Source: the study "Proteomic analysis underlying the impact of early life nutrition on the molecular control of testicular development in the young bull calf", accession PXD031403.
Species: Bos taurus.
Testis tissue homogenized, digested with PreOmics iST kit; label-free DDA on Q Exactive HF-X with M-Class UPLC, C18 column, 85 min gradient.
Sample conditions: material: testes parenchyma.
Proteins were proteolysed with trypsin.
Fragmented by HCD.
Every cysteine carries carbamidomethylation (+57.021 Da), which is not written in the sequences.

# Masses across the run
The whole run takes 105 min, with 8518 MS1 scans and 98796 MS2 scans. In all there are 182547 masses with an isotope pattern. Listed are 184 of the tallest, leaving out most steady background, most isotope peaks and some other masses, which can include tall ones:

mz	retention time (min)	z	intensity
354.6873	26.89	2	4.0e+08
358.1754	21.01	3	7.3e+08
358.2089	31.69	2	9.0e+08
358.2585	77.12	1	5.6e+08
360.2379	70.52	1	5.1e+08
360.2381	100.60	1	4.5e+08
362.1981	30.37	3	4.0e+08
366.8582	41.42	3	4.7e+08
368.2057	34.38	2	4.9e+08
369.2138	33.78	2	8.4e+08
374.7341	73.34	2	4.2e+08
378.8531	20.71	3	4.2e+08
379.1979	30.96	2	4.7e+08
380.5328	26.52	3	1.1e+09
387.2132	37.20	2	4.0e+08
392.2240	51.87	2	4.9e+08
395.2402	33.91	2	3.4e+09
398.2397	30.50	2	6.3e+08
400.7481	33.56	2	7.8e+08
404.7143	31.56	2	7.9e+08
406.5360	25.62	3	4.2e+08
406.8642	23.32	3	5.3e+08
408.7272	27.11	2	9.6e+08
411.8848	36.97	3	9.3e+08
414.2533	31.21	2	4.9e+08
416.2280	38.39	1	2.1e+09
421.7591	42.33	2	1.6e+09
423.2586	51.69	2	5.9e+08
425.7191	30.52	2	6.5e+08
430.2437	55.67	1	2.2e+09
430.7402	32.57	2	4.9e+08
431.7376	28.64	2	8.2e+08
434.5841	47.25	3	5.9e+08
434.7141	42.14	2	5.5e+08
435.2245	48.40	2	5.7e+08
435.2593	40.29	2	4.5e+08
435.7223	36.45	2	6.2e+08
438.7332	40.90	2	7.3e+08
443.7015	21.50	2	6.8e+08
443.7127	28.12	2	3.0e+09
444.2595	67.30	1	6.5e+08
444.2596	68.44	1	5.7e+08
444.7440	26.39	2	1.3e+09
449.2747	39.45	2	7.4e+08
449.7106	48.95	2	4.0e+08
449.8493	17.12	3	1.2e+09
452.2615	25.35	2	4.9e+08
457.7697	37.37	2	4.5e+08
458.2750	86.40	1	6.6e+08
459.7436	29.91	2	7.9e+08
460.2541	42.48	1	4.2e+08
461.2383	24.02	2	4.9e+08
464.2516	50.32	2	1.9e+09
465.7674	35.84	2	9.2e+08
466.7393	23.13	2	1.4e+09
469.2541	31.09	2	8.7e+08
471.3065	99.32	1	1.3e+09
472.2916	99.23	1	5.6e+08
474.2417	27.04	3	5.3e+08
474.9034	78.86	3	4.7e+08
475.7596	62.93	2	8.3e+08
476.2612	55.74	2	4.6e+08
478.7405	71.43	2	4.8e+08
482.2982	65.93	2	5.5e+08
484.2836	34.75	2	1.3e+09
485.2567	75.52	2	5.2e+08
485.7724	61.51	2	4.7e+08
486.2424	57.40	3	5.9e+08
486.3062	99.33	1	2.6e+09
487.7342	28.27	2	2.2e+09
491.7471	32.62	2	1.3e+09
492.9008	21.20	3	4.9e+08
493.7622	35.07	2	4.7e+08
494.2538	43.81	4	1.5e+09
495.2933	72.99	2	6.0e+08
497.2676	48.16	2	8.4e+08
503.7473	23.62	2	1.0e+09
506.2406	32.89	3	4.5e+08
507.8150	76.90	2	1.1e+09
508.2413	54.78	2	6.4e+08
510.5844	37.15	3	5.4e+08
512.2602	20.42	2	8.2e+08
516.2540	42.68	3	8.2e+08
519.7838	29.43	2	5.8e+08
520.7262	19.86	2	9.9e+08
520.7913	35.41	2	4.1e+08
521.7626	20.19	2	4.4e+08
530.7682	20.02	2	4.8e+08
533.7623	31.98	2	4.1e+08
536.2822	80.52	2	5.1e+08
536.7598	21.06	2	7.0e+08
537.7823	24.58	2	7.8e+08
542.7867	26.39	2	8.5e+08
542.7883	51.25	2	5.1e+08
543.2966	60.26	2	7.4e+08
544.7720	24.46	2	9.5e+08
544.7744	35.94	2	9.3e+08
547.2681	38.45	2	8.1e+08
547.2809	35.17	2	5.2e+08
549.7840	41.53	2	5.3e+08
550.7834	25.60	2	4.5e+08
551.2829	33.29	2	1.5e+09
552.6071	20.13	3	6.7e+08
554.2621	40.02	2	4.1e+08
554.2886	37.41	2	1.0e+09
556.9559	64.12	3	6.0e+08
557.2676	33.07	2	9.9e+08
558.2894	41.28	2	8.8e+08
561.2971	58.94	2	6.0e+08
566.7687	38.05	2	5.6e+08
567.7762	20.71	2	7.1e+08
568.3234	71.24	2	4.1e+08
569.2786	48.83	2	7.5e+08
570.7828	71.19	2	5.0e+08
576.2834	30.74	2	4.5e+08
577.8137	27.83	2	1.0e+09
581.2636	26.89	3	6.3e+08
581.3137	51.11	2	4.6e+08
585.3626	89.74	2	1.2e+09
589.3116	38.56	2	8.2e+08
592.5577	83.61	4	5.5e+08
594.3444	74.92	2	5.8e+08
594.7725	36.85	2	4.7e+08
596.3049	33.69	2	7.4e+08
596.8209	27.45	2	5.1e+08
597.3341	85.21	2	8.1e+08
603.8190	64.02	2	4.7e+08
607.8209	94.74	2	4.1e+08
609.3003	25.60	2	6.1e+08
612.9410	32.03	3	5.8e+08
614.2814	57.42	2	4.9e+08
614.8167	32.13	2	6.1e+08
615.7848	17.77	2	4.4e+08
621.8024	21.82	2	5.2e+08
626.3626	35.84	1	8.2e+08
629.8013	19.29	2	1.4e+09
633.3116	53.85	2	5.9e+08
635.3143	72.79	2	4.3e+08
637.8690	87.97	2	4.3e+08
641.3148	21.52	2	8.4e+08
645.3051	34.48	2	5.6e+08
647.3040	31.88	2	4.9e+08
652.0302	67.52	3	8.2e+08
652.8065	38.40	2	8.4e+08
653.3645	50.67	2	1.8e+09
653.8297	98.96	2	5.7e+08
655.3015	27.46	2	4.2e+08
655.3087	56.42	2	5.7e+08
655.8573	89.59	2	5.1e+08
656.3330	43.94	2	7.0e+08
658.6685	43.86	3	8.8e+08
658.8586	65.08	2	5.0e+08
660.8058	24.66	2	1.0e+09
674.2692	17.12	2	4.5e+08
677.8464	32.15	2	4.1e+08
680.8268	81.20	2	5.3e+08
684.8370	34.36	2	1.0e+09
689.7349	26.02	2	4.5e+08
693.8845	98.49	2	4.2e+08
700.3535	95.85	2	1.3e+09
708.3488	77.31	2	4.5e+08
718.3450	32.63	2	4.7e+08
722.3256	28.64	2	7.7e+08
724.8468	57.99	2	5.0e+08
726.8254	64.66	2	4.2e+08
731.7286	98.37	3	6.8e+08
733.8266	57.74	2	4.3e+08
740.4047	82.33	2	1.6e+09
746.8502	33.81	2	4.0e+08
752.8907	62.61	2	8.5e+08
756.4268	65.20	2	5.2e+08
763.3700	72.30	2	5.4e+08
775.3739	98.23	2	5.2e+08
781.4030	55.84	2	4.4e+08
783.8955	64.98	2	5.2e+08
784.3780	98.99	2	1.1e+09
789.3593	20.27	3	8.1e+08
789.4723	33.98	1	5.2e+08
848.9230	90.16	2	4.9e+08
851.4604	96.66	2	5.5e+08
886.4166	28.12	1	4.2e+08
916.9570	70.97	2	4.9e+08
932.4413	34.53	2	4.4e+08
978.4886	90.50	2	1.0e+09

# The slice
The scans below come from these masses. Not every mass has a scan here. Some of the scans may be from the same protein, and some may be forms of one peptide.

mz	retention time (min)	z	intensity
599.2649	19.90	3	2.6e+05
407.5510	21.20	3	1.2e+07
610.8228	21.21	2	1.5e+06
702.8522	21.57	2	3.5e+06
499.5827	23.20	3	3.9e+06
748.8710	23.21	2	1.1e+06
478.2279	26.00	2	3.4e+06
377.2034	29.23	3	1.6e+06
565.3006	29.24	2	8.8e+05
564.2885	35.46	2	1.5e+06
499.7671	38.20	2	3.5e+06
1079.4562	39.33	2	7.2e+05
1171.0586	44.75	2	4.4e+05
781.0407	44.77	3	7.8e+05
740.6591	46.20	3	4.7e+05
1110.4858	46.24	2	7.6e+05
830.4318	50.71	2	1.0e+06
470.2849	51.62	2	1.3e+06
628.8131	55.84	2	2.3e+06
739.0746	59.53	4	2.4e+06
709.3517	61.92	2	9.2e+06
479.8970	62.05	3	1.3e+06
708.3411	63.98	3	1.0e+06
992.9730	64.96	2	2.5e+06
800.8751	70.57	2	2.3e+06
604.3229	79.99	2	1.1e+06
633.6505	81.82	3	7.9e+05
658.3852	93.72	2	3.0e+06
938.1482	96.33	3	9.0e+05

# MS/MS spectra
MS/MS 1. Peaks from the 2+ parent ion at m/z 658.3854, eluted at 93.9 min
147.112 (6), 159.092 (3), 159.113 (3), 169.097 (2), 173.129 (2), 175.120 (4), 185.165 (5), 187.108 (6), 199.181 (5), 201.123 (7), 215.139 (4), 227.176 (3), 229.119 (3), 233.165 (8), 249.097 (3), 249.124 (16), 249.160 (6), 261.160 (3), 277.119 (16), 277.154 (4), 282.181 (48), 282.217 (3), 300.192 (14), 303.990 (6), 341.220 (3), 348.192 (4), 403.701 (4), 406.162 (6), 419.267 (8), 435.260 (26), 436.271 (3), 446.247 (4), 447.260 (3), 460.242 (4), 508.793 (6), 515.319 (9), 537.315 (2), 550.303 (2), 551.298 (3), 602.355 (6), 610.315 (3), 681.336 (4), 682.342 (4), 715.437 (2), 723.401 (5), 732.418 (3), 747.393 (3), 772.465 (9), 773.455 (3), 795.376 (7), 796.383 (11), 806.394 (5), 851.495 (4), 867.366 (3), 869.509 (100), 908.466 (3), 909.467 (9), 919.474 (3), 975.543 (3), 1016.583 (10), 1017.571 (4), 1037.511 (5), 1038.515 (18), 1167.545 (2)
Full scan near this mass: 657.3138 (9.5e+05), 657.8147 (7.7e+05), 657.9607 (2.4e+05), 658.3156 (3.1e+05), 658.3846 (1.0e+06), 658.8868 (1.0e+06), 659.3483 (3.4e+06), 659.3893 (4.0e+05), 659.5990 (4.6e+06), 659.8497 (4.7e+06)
First choice: VSLFPGLSPSALK [almost certain, 99%]
Source protein: Tankyrase 1 binding protein 1 (TNKS1BP1, A0A3Q1N4H7)
Explained peaks: 147.112 y1 | 159.113 a2 | 169.097 b2-H2O | 173.129 int(SL-CO) | 187.108 b2 | 201.123 int(SL) | 233.165 int(LF-CO) | 261.160 int(LF) | 282.181 b3-H2O | 300.192 b3 | 348.192 int(SLF) | 419.267 a4 | 435.260 y9 2+ | 447.260 b4 | 508.793 y10 2+ | 515.319 y5 | 602.355 y6 | 715.437 y7 | 772.465 y8 | 851.495 y9-H2O | 869.509 y9 | 1016.583 y10
Further peaks fit a co-eluting peptide: FEELNMDLFR (2+), giving 175.120 y1 | 277.119 b2 | 406.162 b3 | 550.303 y4 | 681.336 y5 | 908.466 y7 | 1037.511 y8

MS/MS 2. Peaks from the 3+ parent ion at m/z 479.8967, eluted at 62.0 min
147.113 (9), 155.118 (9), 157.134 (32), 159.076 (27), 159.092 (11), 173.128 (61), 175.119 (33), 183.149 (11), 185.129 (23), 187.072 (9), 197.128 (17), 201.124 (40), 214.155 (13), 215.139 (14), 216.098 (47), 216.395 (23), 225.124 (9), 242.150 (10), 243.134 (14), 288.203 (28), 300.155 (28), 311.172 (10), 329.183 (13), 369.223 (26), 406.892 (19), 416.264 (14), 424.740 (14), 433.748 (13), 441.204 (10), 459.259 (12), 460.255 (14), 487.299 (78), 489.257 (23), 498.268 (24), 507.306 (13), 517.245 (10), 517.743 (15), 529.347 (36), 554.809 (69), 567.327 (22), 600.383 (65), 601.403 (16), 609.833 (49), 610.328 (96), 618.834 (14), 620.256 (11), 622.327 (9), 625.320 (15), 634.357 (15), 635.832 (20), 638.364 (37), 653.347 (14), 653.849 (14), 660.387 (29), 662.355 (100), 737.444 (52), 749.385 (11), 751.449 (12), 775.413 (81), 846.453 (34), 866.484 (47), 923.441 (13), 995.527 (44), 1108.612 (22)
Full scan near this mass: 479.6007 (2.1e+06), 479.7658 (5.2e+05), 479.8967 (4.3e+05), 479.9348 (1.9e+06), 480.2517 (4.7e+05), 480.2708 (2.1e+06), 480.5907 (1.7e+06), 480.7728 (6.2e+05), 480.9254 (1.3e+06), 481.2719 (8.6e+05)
First choice: DASLQDWDFGKR [more likely than not, 80%]
Source protein: Tankyrase 1 binding protein 1 (TNKS1BP1, A0A3Q1N4H7), if the peptide is right
Explained peaks: 159.076 a2 | 159.092 W immonium | 175.119 y1 | 187.072 b2 | 507.306 y4 | 517.245 y8-H2O 2+ | 517.743 y8-NH3 2+ | 622.327 y5 | 923.441 y7
Further peaks fit a co-eluting peptide: LSQLEEHLAQLR (3+), giving 201.124 b2 | 288.203 y2 | 329.183 b3 | 416.264 y3 | 487.299 y4 | 600.383 y5 | 737.444 y6 | 866.484 y7 | 995.527 y8 | 1108.612 y9

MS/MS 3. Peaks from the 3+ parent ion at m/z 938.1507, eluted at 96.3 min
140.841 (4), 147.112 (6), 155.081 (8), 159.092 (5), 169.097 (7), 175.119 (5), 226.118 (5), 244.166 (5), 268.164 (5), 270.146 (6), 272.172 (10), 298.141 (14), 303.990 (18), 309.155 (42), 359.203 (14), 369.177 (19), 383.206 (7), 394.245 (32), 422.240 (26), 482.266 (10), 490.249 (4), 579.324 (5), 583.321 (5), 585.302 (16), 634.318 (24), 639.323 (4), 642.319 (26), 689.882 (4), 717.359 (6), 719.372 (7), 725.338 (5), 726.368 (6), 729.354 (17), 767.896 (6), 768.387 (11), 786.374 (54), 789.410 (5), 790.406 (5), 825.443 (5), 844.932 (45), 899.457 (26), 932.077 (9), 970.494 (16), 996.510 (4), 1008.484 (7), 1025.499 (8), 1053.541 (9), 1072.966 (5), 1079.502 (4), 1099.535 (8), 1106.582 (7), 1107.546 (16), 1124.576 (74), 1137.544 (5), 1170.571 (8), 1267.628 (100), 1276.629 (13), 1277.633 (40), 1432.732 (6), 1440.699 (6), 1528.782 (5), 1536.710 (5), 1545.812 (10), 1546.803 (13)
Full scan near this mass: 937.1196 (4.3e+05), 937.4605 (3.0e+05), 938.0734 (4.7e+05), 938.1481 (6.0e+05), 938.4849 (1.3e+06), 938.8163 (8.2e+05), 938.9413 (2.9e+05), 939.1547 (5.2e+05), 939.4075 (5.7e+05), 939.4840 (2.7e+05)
First choice: VPWVTLENGGAPGPGLPAEALGSGPESPR [almost certain, 99%]
Source protein: Tankyrase 1 binding protein 1 (TNKS1BP1, A0A3Q1N4H7)
Explained peaks: 155.081 int(PG) | 159.092 W immonium | 169.097 int(AP) | 175.119 y1 | 226.118 int(GAP) | 268.164 int(PGL) | 272.172 y2 | 298.141 int(PAE) | 309.155 int(PGPG) | 359.203 y3 | 369.177 int(PAEA) | 383.206 b3 | 422.240 int(PGPGL) | 583.321 b5 | 585.302 y5 | 634.318 y13 2+ | 642.319 y6 | 719.372 y15 2+ | 729.354 y7 | 767.896 y16 2+ | 786.374 y8 | 825.443 b7 | 844.932 y18 2+ | 899.457 y9 | 970.494 y10 | 996.510 b9 | 1053.541 b10 | 1099.535 y11 | 1107.546 b11-NH3 | 1124.576 b11 | 1170.571 y12 | 1267.628 y13 | 1432.732 b15 | 1528.782 b16-NH3 | 1545.812 b16 | 1546.803 b16 isotope

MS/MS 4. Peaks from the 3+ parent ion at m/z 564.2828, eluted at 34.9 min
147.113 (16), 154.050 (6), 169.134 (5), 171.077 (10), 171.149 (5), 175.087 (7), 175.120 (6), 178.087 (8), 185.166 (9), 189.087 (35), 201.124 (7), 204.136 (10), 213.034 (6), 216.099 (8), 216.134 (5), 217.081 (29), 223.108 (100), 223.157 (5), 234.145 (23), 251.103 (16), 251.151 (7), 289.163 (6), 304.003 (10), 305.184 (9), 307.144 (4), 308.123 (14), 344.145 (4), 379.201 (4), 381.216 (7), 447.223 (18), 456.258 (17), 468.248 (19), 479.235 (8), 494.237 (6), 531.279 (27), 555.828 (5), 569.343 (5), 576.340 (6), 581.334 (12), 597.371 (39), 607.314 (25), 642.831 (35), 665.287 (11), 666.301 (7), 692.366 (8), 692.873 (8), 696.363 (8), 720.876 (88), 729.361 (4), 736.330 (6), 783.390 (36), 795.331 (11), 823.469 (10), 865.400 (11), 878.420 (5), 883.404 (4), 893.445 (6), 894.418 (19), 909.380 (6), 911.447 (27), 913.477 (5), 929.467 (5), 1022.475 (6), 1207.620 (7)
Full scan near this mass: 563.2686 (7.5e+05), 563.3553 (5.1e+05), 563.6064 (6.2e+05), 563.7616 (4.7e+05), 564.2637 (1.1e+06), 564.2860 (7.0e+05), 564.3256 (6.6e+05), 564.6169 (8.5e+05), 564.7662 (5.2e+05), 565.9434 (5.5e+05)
First choice: SYGVAPGPRDDAGTLSK [highly likely, 95%]
Source protein: Tankyrase 1 binding protein 1 (TNKS1BP1, A0A3Q1N4H7)
Explained peaks: 147.113 y1 | 216.134 y2-H2O | 223.108 a2 | 234.145 y2 | 251.103 b2 | 308.123 b3 | 576.340 y6 | 607.314 y12 2+ | 642.831 y13 2+ | 692.366 y14 2+ | 692.873 y14 2+ isotope | 720.876 y15 2+ | 729.361 b8
Further peaks fit a co-eluting peptide: SEQSDLSFSK (2+), giving 217.081 b2 | 381.216 y3 | 468.248 y4 | 581.334 y5 | 783.390 y7 | 911.447 y8

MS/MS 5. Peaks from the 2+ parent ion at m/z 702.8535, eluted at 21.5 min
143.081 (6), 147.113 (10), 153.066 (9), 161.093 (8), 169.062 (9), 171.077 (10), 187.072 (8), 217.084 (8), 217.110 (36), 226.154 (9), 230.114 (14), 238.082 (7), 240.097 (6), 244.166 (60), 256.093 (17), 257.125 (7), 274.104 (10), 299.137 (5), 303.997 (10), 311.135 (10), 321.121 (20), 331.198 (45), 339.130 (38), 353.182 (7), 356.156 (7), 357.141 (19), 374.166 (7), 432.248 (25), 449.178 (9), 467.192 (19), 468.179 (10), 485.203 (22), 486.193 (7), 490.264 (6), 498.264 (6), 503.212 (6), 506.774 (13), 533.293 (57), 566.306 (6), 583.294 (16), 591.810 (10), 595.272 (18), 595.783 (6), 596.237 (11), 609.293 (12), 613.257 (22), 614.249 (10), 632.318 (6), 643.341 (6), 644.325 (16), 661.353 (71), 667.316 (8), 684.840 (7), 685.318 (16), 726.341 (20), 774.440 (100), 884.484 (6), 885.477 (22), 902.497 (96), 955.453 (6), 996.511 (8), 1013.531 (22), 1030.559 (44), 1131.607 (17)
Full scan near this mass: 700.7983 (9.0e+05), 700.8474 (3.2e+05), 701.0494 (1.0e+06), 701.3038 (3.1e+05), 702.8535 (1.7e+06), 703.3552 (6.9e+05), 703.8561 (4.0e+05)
First choice: EGSTQQLQTTSPK [almost certain, 99%]
Source protein: RNA-binding protein 26 (RBM26, A0A3Q1MNU7)
Explained peaks: 147.113 y1 | 169.062 b2-H2O | 187.072 b2 | 226.154 y2-H2O | 230.114 int(TQ) | 244.166 y2 | 256.093 b3-H2O | 257.125 int(QQ) | 274.104 b3 | 331.198 y3 | 357.141 b4-H2O | 374.166 int(GSTQ) | 432.248 y4 | 485.203 b5-H2O | 503.212 b5 | 506.774 y9-H2O 2+ | 533.293 y5 | 566.306 y10 2+ | 613.257 b6-H2O | 614.249 b6-NH3 | 643.341 y6-H2O | 644.325 y6-NH3 | 661.353 y6 | 726.341 b7-H2O | 774.440 y7 | 884.484 y8-H2O | 885.477 y8-NH3 | 902.497 y8 | 955.453 b9-H2O | 1013.531 y9-NH3 | 1030.559 y9 | 1131.607 y10

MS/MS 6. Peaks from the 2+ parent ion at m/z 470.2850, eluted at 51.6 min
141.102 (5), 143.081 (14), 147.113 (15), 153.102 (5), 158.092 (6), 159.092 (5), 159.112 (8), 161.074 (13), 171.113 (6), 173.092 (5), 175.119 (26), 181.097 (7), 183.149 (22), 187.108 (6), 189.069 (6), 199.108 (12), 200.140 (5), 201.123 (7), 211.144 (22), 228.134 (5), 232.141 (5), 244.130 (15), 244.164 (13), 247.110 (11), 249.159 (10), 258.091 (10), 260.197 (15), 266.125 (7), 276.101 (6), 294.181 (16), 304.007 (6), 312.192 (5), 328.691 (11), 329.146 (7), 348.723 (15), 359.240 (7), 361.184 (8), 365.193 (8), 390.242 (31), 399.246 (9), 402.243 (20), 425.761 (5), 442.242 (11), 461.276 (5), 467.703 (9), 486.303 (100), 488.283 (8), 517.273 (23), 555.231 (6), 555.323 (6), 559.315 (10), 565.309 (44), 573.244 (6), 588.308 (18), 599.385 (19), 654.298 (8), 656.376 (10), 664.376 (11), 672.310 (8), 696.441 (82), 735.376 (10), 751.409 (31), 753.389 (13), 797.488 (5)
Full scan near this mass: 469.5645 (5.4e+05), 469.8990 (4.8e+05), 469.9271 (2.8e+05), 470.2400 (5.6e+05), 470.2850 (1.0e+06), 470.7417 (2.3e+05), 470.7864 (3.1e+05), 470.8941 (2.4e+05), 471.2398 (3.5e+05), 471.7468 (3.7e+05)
First choice: AATPLPTLR [almost certain, 99%]
Source protein: TSC22 domain family member 4 (TSC22D4, E1BFH5)
Explained peaks: 143.081 b2 | 158.092 y1-NH3 | 175.119 y1 | 244.130 b3 | 294.181 int(TPL-H2O) | 312.192 int(TPL) | 348.723 y6 2+ | 390.242 y7-H2O 2+ | 399.246 y7 2+ | 425.761 y8-H2O 2+ | 461.276 precursor-H2O 2+ | 486.303 y4 | 599.385 y5 | 696.441 y6 | 797.488 y7
Further peaks fit a co-eluting peptide: GMSVYGLGR (2+), giving 189.069 b2 | 232.141 y2 | 276.101 b3 | 402.243 y4 | 565.309 y5 | 664.376 y6 | 751.409 y7

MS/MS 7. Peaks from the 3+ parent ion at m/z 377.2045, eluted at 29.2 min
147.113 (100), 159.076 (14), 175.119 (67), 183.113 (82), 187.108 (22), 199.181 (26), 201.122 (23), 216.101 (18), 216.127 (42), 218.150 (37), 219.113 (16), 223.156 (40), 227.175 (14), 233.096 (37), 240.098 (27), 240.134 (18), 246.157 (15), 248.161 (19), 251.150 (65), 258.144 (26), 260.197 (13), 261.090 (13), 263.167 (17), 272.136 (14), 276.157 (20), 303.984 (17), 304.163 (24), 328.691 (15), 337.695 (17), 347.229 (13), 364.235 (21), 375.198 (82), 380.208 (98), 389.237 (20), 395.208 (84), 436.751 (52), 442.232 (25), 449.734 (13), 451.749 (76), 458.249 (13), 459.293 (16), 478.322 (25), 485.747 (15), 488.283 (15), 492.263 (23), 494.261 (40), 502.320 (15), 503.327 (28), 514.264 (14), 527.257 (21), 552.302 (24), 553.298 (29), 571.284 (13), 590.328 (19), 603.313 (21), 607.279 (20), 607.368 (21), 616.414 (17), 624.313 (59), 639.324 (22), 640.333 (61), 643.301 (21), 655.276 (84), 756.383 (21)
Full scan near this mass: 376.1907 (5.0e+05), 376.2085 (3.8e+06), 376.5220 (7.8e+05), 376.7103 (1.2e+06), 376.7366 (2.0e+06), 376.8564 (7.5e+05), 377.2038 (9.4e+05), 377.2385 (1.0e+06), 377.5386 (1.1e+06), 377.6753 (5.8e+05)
First choice: EQIRDLAER [almost certain, 99%]
Source protein: TSC22 domain family member 4 (TSC22D4, E1BFH5)
Explained peaks: 175.119 y1 | 240.098 b2-H2O | 304.163 y2 | 375.198 y3 | 380.208 y6 2+ | 436.751 y7 2+ | 488.283 y4 | 492.263 y8-NH3 2+ | 603.313 y5 | 624.313 b5-H2O

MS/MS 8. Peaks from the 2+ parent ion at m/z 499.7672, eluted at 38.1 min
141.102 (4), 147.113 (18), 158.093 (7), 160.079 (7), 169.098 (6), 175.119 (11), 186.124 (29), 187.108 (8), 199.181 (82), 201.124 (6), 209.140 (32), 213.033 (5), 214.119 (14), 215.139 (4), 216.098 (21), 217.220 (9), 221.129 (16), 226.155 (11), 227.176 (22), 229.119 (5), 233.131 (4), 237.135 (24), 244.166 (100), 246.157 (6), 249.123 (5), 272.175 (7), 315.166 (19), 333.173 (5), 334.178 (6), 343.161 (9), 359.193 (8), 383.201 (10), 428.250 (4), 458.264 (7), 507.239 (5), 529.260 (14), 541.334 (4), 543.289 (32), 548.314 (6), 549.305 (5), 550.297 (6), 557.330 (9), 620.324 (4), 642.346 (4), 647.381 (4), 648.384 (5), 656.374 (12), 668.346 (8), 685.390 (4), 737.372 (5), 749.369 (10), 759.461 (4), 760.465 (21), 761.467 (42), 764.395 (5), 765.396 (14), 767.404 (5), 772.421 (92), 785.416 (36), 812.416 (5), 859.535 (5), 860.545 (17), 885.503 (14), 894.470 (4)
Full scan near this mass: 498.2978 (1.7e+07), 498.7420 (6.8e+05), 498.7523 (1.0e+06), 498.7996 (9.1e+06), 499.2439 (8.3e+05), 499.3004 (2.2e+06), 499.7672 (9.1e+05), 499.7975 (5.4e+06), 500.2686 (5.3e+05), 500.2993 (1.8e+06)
First choice: NVELPAEAR [almost certain, 99%]
Source protein: Tankyrase 1 binding protein 1 (TNKS1BP1, A0A3Q1N4H7)
Explained peaks: 158.093 y1-NH3 | 175.119 y1 | 186.124 a2 | 214.119 b2 | 246.157 y2 | 315.166 a3 | 343.161 b3 | 543.289 y5 | 656.374 y6 | 767.404 y7-H2O | 785.416 y7

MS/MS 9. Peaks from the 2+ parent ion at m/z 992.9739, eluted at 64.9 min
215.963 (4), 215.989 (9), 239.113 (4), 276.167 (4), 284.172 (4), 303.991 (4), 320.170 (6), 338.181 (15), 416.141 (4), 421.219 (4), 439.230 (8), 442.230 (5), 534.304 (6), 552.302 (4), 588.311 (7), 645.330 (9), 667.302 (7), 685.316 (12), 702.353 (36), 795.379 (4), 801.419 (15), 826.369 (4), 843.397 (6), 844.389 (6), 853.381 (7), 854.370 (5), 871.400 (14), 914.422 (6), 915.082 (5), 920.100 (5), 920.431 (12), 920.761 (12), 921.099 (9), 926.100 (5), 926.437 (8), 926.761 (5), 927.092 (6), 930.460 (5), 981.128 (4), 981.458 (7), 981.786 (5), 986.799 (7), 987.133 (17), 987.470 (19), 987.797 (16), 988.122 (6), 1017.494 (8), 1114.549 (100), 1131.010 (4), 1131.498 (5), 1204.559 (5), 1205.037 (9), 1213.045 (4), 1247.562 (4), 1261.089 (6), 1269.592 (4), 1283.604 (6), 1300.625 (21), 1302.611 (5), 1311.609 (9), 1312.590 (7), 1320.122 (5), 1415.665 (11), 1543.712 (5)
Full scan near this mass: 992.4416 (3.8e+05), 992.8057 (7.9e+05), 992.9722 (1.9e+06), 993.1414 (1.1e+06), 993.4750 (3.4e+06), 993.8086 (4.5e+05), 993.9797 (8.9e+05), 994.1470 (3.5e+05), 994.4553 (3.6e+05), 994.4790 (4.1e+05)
First choice: LGVGDQDWPSEVGGPSQTR [almost certain, 99%]
Source protein: Tankyrase 1 binding protein 1 (TNKS1BP1, A0A3Q1N4H7)
Explained peaks: 276.167 y2 | 416.141 int(GDQD) | 442.230 b5 | 588.311 y5 | 645.330 y6 | 667.302 b7-H2O | 685.316 b7 | 702.353 y7 | 801.419 y8 | 843.397 a8 | 853.381 b8-H2O | 854.370 b8-NH3 | 871.400 b8 | 930.460 y9 | 1017.494 y10 | 1114.549 y11 | 1283.604 b12 | 1300.625 y12 | 1415.665 y13 | 1543.712 y14

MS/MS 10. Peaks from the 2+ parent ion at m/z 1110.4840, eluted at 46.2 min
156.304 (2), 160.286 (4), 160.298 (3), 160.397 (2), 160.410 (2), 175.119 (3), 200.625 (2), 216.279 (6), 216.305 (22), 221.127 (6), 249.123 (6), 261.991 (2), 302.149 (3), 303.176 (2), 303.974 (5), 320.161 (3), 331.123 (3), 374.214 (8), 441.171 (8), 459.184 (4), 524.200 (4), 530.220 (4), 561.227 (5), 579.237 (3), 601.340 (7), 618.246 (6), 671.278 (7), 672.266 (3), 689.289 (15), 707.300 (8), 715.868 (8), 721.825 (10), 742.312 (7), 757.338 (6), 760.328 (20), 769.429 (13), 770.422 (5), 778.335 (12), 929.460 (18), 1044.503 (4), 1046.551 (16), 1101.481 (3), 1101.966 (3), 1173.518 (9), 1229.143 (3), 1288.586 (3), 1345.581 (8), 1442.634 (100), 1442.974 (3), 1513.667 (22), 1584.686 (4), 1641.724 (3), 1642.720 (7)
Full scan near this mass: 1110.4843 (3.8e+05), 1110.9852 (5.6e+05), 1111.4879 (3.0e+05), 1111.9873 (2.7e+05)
First choice: TFASGDGAAPGDEDCPAGGLAQR [almost certain, 99%]
Source protein: Tankyrase 1 binding protein 1 (TNKS1BP1, A0A3Q1N4H7)
Explained peaks: 175.119 y1 | 221.127 a2 | 249.123 b2 | 302.149 b3-H2O | 303.176 y2 | 320.161 b3 | 331.123 int(ASGD) | 374.214 y3 | 561.227 b6-H2O | 579.237 b6 | 601.340 y6 | 618.246 b7-H2O | 689.289 b8-H2O | 707.300 b8 | 721.825 y14 2+ | 757.338 y15 2+ | 760.328 b9-H2O | 769.429 y8 | 778.335 b9 | 929.460 y9 | 1101.481 precursor-H2O 2+ | 1101.966 precursor-NH3 2+ | 1173.518 y11 | 1345.581 y13 | 1442.634 y14 | 1513.667 y15 | 1584.686 y16 | 1641.724 y17

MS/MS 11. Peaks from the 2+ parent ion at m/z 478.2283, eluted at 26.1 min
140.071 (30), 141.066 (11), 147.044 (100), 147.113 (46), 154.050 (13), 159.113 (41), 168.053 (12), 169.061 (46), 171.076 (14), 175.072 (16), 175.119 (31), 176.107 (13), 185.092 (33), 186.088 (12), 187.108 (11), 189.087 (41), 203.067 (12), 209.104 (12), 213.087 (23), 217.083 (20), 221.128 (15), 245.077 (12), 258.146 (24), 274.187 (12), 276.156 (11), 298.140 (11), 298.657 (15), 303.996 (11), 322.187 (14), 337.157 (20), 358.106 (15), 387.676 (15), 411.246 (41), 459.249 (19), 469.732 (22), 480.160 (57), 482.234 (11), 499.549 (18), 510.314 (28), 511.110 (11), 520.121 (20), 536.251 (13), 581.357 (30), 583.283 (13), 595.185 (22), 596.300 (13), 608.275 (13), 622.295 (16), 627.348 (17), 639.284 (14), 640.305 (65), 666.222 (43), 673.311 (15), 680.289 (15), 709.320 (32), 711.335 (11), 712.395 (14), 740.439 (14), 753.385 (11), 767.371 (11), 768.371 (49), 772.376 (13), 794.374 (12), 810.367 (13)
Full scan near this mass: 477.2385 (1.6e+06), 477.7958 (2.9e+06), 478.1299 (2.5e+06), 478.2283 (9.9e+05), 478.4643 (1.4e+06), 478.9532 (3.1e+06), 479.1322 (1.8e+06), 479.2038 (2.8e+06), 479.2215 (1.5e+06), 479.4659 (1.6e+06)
First choice: DSLGTYSGR [highly likely, 90%]
Source protein: Tankyrase 1 binding protein 1 (TNKS1BP1, A0A3Q1N4H7)
Explained peaks: 175.072 a2 | 175.119 y1 | 203.067 b2 | 298.140 b3-H2O | 482.234 y4 | 583.283 y5 | 622.295 y6-H2O | 640.305 y6 | 753.385 y7

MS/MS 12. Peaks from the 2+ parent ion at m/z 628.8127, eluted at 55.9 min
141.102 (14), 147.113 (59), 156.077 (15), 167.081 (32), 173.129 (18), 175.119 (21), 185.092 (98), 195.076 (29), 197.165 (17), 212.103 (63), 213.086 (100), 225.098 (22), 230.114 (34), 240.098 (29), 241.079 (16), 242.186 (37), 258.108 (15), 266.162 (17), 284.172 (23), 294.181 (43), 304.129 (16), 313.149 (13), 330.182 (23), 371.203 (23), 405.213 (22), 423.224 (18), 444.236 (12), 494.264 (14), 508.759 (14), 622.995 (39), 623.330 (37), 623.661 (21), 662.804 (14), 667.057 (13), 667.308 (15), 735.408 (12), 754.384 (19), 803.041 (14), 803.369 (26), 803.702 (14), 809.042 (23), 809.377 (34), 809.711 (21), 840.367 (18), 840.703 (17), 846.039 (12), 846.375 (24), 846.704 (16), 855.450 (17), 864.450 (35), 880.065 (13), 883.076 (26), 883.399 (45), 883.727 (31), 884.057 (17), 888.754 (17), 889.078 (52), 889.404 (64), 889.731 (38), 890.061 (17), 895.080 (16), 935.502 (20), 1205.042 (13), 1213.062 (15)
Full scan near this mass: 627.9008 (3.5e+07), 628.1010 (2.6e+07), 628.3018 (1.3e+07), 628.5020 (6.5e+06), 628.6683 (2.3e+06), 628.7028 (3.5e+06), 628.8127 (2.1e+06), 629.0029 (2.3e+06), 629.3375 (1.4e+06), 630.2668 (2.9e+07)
First choice: SFSAEQIAEFK [more likely than not, 80%] / ASYAEQLSM[+15.9949]LK [less likely, 5%]
Different peptides fit this precursor.
Source protein: Myosin light chain 1/3, skeletal muscle isoform (MYL1, A0AAA9SHT1), if the peptide is right
Explained peaks, assuming the first: 147.113 y1 | 294.181 y2 | 304.129 b3-H2O | 405.213 y3-H2O | 423.224 y3 | 494.264 y4 | 735.408 y6 | 864.450 y7 | 935.502 y8

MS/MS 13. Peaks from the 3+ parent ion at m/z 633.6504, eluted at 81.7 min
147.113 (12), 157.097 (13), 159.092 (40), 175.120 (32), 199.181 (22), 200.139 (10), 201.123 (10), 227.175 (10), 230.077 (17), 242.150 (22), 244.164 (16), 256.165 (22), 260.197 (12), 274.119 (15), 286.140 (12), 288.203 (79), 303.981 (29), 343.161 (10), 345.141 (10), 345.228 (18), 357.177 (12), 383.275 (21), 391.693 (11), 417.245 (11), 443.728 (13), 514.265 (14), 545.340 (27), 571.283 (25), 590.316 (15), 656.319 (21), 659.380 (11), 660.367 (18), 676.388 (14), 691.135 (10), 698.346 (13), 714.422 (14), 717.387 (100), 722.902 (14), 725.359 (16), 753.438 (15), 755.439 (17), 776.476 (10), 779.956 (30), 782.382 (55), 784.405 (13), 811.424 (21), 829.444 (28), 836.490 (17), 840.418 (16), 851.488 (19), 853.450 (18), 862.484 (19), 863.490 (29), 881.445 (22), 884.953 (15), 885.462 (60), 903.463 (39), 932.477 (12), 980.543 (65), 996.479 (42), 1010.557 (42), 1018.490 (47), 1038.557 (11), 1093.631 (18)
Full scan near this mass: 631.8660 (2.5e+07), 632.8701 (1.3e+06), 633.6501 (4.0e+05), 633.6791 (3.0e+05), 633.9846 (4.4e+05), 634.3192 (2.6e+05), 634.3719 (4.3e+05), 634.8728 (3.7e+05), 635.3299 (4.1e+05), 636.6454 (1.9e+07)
First choice: DRELGPGGVDWGDSLGLR [almost certain, 99%]
Source protein: Tankyrase 1 binding protein 1 (TNKS1BP1, A0A3Q1N4H7)
Explained peaks: 157.097 int(GV) | 159.092 W immonium | 175.120 y1 | 201.123 int(SL) | 286.140 b5 2+ | 288.203 y2 | 345.228 y3 | 391.693 b8 2+ | 443.728 y8-NH3 2+ | 514.265 b4 | 545.340 y5 | 571.283 b5 | 656.319 y13-NH3 2+ | 660.367 y6 | 717.387 y7 | 725.359 b7 | 782.382 b8 | 853.450 a9 | 881.445 b9 | 885.462 y8-H2O | 903.463 y8 | 996.479 b10 | 1018.490 y9

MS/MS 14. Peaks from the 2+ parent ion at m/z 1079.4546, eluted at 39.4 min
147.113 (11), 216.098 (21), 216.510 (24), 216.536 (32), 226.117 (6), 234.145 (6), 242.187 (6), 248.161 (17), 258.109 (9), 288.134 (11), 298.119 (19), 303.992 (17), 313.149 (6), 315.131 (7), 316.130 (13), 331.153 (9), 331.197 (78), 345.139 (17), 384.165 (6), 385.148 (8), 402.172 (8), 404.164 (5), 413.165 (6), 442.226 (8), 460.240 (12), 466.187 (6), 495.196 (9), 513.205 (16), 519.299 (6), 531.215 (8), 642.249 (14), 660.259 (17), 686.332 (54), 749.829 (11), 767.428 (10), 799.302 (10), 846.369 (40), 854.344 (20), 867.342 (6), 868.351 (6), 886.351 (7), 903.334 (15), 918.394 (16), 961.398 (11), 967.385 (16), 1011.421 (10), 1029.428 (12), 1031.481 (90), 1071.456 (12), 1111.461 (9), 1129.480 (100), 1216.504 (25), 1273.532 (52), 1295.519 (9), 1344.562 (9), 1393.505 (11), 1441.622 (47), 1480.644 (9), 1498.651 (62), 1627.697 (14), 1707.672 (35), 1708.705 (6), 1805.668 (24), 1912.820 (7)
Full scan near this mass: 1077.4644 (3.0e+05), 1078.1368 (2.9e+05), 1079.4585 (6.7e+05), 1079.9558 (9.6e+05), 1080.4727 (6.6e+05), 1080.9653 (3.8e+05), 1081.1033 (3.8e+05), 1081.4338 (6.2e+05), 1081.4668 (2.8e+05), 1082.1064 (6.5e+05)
First choice: EWSQEGPAGSPADCPEEPSK [almost certain, 99%]
Source protein: Tankyrase 1 binding protein 1 (TNKS1BP1, A0A3Q1N4H7)
Explained peaks: 147.113 y1 | 216.098 int(SQ) | 226.117 int(GPA) | 234.145 y2 | 258.109 int(QE) | 288.134 a2 | 298.119 b2-H2O | 313.149 int(PAGS) | 315.131 int(QEG) | 316.130 b2 | 331.197 y3 | 345.139 int(SQE) | 385.148 b3-H2O | 442.226 y4-H2O | 460.240 y4 | 513.205 b4-H2O | 531.215 b4 | 642.249 b5-H2O | 660.259 b5 | 686.332 y6 | 749.829 y15 2+ | 846.369 y7 | 868.351 b8-NH3 | 961.398 y8 | 1011.421 b10-H2O | 1029.428 b10 | 1111.461 y10-H2O | 1129.480 y10 | 1216.504 y11 | 1273.532 y12 | 1295.519 b13-NH3 | 1344.562 y13 | 1441.622 y14 | 1480.644 y15-H2O | 1498.651 y15 | 1627.697 y16

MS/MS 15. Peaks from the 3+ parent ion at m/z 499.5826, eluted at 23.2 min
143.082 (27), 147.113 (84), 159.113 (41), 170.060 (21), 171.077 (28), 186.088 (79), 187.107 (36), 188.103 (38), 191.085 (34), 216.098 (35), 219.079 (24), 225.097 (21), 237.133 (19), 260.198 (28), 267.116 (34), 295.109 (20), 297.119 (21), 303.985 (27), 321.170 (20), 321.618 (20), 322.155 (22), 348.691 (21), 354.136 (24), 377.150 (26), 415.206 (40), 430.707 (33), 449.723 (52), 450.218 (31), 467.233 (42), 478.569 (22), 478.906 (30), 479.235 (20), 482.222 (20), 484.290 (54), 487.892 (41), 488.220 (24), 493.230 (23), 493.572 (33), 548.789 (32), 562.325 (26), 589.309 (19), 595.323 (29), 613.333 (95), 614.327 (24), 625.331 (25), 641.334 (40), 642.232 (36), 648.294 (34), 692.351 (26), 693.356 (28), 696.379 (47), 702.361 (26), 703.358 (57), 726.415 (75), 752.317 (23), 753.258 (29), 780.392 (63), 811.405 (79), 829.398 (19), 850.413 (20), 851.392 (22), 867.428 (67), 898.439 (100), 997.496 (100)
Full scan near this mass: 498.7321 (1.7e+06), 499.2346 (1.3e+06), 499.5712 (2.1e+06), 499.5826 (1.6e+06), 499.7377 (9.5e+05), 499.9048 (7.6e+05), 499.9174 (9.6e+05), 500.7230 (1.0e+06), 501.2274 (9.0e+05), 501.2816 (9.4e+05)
First choice: NTGQVPAHDDTTIK [almost certain, 99%]
Source protein: KN motif and ankyrin repeat domain-containing protein 2 (KANK2, Q1LZH7)
Explained peaks: 147.113 y1 | 188.103 a2 | 216.098 b2 | 260.198 y2 | 415.206 y7 2+ | 493.572 precursor-H2O 3+ | 548.789 y10 2+ | 641.334 y12 2+ | 692.351 y6 | 811.405 y7-H2O | 829.398 y7 | 997.496 y9

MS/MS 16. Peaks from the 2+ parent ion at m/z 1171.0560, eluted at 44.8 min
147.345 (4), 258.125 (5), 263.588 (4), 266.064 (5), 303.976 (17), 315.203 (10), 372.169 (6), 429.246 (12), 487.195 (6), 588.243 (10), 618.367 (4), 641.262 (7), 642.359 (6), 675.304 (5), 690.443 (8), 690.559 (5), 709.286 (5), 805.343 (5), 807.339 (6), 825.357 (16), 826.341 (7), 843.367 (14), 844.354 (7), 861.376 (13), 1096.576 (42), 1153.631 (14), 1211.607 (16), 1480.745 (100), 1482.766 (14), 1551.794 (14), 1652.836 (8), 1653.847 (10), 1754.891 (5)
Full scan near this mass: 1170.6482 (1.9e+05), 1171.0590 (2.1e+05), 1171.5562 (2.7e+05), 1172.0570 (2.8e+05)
First choice: AWNDTTTAPTADPQTQNVNPAK [almost certain, 99%]
Source protein: MAGE family member D1 (MAGED1, A0ABI0NRF0)
Explained peaks: 258.125 b2 | 315.203 y3 | 372.169 b3 | 429.246 y4 | 487.195 b4 | 588.243 b5 | 642.359 y6 | 843.367 b8-H2O | 844.354 b8-NH3 | 861.376 b8 | 1096.576 y10 | 1211.607 y11 | 1480.745 y14 | 1551.794 y15 | 1652.836 y16 | 1653.847 y16 isotope

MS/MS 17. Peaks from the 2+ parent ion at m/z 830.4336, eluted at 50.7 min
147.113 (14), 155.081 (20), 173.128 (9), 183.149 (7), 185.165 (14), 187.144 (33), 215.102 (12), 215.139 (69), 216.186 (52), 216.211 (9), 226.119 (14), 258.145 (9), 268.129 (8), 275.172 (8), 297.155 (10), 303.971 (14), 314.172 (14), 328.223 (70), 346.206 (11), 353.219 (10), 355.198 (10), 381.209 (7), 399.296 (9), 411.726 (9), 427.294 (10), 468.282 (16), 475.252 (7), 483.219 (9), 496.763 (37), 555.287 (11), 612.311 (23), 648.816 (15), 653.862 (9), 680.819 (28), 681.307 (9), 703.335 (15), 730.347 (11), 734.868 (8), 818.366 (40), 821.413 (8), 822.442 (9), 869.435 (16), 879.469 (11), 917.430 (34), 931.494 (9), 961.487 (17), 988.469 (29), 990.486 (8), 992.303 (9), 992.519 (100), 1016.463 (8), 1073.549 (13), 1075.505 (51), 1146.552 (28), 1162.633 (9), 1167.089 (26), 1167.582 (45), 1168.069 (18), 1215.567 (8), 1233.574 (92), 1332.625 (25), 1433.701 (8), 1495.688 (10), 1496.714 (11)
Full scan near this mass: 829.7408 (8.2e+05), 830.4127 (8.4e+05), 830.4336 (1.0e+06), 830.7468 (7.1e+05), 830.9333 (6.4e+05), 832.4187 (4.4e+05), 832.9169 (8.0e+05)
First choice: TLLVSASAVDNNEAQK [almost certain, 99%]
Source protein: RNA-binding protein 26 (RBM26, A0A3Q1MNU7)
Explained peaks: 147.113 y1 | 187.144 a2 | 215.102 int(VD) | 215.139 b2 | 258.145 y2-NH3 | 275.172 y2 | 328.223 b3 | 346.206 y3 | 399.296 a4 | 427.294 b4 | 475.252 y4 | 703.335 y6 | 818.366 y7 | 821.413 precursor-H2O 2+ | 917.430 y8 | 988.469 y9 | 1075.505 y10 | 1146.552 y11 | 1215.567 y12-H2O | 1233.574 y12 | 1332.625 y13 | 1496.714 b15-NH3

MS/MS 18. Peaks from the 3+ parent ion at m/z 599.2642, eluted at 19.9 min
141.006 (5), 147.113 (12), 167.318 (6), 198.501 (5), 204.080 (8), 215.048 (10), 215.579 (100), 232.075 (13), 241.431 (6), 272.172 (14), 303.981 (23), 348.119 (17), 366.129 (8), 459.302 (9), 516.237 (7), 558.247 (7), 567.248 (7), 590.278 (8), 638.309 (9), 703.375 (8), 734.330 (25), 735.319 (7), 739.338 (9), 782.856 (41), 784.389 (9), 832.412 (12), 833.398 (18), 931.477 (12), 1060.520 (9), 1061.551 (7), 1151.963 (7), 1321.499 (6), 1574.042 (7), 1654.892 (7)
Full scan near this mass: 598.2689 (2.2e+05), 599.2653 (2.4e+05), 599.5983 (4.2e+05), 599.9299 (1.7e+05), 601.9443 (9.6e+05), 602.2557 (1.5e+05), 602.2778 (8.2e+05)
First choice: ACSSDSQEVEEDGVRK [almost certain, 99%]
Source protein: Receptor protein-tyrosine kinase (EGFR, A0A3Q1MHB0)
Explained peaks: 147.113 y1 | 204.080 a2 | 232.075 b2 | 459.302 y4 | 638.309 y11 2+ | 703.375 y6 | 739.338 y13 2+ | 782.856 y14 2+ | 832.412 y7 | 931.477 y8 | 1060.520 y9

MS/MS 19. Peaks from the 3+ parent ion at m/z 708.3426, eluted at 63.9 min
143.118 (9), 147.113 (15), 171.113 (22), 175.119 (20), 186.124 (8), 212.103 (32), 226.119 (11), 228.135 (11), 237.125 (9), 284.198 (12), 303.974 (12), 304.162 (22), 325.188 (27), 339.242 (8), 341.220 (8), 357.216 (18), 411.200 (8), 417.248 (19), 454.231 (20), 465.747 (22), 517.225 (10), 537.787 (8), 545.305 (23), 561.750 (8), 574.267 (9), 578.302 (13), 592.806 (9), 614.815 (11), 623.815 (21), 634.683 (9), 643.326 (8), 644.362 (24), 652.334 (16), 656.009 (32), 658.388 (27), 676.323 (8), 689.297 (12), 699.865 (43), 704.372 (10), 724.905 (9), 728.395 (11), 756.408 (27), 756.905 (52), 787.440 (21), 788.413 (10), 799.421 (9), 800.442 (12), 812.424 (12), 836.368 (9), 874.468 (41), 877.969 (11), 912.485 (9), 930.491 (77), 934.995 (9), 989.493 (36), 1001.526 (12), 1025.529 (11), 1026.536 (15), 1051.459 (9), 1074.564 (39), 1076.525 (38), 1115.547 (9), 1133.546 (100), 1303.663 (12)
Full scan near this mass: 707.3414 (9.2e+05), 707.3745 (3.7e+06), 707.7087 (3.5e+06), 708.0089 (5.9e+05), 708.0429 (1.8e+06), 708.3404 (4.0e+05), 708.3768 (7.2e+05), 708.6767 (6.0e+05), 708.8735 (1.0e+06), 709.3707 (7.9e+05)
First choice: GPNAAYDFSQAAPTGELTANK [highly likely, 90%]
Source protein: MAGE family member D1 (MAGED1, A0ABI0NRF0)
Explained peaks: 147.113 y1 | 411.200 b5 | 465.747 y9 2+ | 574.267 b6 | 689.297 b7 | 836.368 b8 | 912.485 y9-H2O | 930.491 y9 | 1001.526 y10 | 1051.459 b10

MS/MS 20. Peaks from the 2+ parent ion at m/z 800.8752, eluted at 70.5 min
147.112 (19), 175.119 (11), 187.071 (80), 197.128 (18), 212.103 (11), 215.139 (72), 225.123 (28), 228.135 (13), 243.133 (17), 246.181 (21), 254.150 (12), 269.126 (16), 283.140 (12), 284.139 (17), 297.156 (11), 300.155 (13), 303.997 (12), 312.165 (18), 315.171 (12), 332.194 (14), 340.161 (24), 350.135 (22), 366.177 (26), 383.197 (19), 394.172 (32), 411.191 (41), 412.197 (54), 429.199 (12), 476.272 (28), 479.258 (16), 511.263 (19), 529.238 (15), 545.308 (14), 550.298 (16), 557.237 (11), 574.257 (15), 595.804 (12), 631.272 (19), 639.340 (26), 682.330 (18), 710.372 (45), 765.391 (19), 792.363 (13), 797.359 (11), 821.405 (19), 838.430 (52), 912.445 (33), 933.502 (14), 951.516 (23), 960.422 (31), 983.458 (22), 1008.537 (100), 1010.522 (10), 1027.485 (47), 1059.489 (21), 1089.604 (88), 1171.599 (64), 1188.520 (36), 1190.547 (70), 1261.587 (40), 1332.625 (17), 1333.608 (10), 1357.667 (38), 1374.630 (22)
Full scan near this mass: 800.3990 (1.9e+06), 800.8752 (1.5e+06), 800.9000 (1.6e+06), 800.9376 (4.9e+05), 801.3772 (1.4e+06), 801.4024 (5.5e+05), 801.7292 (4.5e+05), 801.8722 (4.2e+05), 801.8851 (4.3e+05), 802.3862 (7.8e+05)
First choice: GPNAAYDFSQAFNAK [almost certain, 99%]
Source protein: MAGE family member D1 (MAGED1, A0ABI0NRF0)
Explained peaks: 147.112 y1 | 269.126 b3 | 283.140 int(PNA) | 312.165 a4 | 315.171 y3-NH3 | 332.194 y3 | 340.161 b4 | 350.135 int(AYD) | 383.197 y7 2+ | 394.172 b5-NH3 | 411.191 b5 | 479.258 y4 | 550.298 y5 | 557.237 b6-NH3 | 574.257 b6 | 765.391 y7 | 792.363 precursor-NH3 2+ | 912.445 y8 | 1027.485 y9 | 1190.547 y10 | 1261.587 y11 | 1332.625 y12
Further peaks fit a co-eluting peptide: ELGEYGLQAYTEVK (2+), giving 243.133 b2 | 246.181 y2 | 300.155 b3 | 429.199 b4 | 476.272 y4 | 710.372 y6 | 838.430 y7 | 951.516 y8 | 1008.537 y9 | 1171.599 y10 | 1357.667 y12

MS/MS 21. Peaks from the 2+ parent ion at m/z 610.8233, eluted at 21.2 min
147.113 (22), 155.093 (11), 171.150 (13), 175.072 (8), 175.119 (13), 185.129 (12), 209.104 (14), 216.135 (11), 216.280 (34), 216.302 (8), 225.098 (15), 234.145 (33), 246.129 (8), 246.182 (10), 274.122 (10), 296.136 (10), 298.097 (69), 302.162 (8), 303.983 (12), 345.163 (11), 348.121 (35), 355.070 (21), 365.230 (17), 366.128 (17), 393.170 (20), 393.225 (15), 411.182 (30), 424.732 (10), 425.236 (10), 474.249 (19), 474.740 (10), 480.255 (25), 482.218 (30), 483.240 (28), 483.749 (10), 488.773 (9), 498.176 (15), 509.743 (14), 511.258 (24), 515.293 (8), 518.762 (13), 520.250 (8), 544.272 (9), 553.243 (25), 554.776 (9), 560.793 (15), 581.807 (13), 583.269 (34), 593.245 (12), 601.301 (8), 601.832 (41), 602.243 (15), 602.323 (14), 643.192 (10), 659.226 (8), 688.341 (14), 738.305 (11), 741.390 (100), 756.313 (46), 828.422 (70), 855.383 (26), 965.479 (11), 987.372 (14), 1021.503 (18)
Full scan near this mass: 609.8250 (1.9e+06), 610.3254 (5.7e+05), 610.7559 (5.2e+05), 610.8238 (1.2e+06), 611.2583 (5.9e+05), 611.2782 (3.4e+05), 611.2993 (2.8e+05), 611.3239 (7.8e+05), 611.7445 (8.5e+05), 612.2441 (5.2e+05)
First choice: LAAHSPEATAPR [almost certain, 99%]
Source protein: Tankyrase 1 binding protein 1 (TNKS1BP1, A0A3Q1N4H7)
Explained peaks: 175.119 y1 | 185.129 b2 | 296.136 int(AHS) | 365.230 a4 | 393.225 b4 | 480.255 b5 | 483.240 y9 2+ | 515.293 y5 | 518.762 y10 2+ | 688.341 b7-H2O | 741.390 y7 | 828.422 y8 | 965.479 y9

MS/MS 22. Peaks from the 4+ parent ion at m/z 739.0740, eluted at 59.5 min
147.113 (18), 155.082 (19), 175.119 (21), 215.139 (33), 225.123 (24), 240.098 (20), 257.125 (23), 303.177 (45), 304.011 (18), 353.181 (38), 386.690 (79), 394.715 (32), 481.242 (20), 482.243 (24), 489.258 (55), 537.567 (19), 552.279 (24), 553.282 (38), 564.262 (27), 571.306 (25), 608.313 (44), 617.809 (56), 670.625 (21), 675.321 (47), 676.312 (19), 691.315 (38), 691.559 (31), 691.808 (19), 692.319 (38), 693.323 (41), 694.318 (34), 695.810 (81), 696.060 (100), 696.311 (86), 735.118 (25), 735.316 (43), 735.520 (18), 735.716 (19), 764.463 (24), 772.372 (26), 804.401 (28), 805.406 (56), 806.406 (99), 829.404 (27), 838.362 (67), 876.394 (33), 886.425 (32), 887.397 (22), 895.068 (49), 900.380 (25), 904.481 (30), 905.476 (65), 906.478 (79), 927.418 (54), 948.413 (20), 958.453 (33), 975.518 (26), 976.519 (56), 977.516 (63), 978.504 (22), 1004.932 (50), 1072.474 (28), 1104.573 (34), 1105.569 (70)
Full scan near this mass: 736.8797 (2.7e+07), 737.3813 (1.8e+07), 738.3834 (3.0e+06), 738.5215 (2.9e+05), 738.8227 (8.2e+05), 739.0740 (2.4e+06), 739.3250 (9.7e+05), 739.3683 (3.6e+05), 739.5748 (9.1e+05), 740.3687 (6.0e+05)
First choice: GDPGLGERDWASECGHGVGEGGPGEWAGR as its M+1 isotope [highly likely, 90%]
Source protein: Tankyrase 1 binding protein 1 (TNKS1BP1, A0A3Q1N4H7)
Explained peaks: 175.119 y1 | 303.177 y3 | 386.690 y7 2+ | 489.258 y4 | 675.321 y6 | 695.810 y27 4+ | 696.060 y27 4+ isotope | 696.311 y27 4+ 2nd isotope | 772.372 y7 | 829.404 y8 | 838.362 y24 3+ | 886.425 y9 | 895.068 y26 3+ | 927.418 y27 3+ | 1072.474 y11

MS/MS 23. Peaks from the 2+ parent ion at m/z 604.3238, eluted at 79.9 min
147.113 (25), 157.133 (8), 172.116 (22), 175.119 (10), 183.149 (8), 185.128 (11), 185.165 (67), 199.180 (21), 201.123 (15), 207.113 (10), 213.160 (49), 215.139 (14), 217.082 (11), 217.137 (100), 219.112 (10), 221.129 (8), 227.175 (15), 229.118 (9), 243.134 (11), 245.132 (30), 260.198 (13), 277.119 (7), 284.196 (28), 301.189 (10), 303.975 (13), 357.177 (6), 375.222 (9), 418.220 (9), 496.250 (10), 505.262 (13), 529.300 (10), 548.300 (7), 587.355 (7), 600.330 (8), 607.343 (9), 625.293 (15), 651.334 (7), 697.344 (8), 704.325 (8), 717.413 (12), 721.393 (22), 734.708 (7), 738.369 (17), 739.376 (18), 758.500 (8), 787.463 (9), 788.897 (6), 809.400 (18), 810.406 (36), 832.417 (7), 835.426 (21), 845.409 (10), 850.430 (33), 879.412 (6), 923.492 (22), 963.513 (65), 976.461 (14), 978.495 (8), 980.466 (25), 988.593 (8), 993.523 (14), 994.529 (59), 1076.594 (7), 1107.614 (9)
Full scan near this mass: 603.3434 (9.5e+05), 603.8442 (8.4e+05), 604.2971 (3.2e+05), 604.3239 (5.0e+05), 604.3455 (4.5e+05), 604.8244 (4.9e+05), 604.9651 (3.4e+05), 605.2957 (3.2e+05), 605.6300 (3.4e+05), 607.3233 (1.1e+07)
First choice: MIIENFEALK [almost certain, 99%]
Source protein: RNA-binding protein 26 (RBM26, A0A3Q1MNU7)
Explained peaks: 147.113 y1 | 217.137 a2 | 245.132 b2 | 260.198 y2 | 357.177 int(IEN) | 607.343 y5 | 721.393 y6 | 832.417 y7-H2O | 850.430 y7 | 963.513 y8 | 1076.594 y9
Further peaks fit a co-eluting peptide: VLALASFEVEK (2+), giving 213.160 b2 | 284.196 b3 | 375.222 y3 | 651.334 y5 | 738.369 y6 | 809.400 y7 | 993.523 y9

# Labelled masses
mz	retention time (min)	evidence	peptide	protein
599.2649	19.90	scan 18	ACSSDSQEVEEDGVRK	EGFR
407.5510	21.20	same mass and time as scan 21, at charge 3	LAAHSPEATAPR	TNKS1BP1
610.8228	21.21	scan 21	LAAHSPEATAPR	TNKS1BP1
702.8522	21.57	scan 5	EGSTQQLQTTSPK	RBM26
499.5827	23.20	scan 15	NTGQVPAHDDTTIK	KANK2
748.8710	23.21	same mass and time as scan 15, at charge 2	NTGQVPAHDDTTIK	KANK2
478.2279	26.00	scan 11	DSLGTYSGR	TNKS1BP1
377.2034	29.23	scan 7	EQIRDLAER	TSC22D4
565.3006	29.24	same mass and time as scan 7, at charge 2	EQIRDLAER	TSC22D4
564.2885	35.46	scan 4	SYGVAPGPRDDAGTLSK	TNKS1BP1
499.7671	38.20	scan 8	NVELPAEAR	TNKS1BP1
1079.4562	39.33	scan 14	EWSQEGPAGSPADCPEEPSK	TNKS1BP1
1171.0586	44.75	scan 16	AWNDTTTAPTADPQTQNVNPAK	MAGED1
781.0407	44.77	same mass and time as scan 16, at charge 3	AWNDTTTAPTADPQTQNVNPAK	MAGED1
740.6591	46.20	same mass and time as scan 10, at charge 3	TFASGDGAAPGDEDCPAGGLAQR	TNKS1BP1
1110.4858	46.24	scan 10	TFASGDGAAPGDEDCPAGGLAQR	TNKS1BP1
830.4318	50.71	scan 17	TLLVSASAVDNNEAQK	RBM26
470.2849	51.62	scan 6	AATPLPTLR	TSC22D4
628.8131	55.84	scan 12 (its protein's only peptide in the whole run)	SFSAEQIAEFK (uncertain)	MYL1, if the peptide is right (rests on one peptide)
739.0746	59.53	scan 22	GDPGLGERDWASECGHGVGEGGPGEWAGR as its M+1 isotope	TNKS1BP1
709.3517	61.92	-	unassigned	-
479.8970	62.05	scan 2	DASLQDWDFGKR (uncertain)	TNKS1BP1, if the peptide is right
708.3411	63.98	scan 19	GPNAAYDFSQAAPTGELTANK	MAGED1
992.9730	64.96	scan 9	LGVGDQDWPSEVGGPSQTR	TNKS1BP1
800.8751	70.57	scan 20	GPNAAYDFSQAFNAK	MAGED1
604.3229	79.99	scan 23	MIIENFEALK	RBM26
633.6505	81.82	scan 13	DRELGPGGVDWGDSLGLR	TNKS1BP1
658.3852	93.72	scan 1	VSLFPGLSPSALK	TNKS1BP1
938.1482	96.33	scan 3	VPWVTLENGGAPGPGLPAEALGSGPESPR	TNKS1BP1

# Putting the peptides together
- Scans 1, 3, 4, 8, 9, 10, 11, 13, 14, 21 and 22: 11 peptides of Tankyrase 1 binding protein 1 (TNKS1BP1, A0A3Q1N4H7). These scans cover residues 201-237, 269-297, 396-418, 870-898, 993-1001, 1307-1325, 1361-1378, 1412-1420, 1517-1528 and 1691-1703 of its 1774 residues. Scan 2 may belong here too.
- Scans 5, 17 and 23: 3 peptides of RNA-binding protein 26 (RBM26, A0A3Q1MNU7). These scans cover residues 5-14, 616-628 and 720-735 of its 1017 residues.
- Scans 6 and 7: 2 peptides of TSC22 domain family member 4 (TSC22D4, E1BFH5). These scans cover residues 223-231 and 366-374 of its 415 residues.
- Scans 16, 19 and 20: 3 peptides of MAGE family member D1 (MAGED1, A0ABI0NRF0). These scans cover residues 112-126, 146-166 and 208-229 of its 805 residues.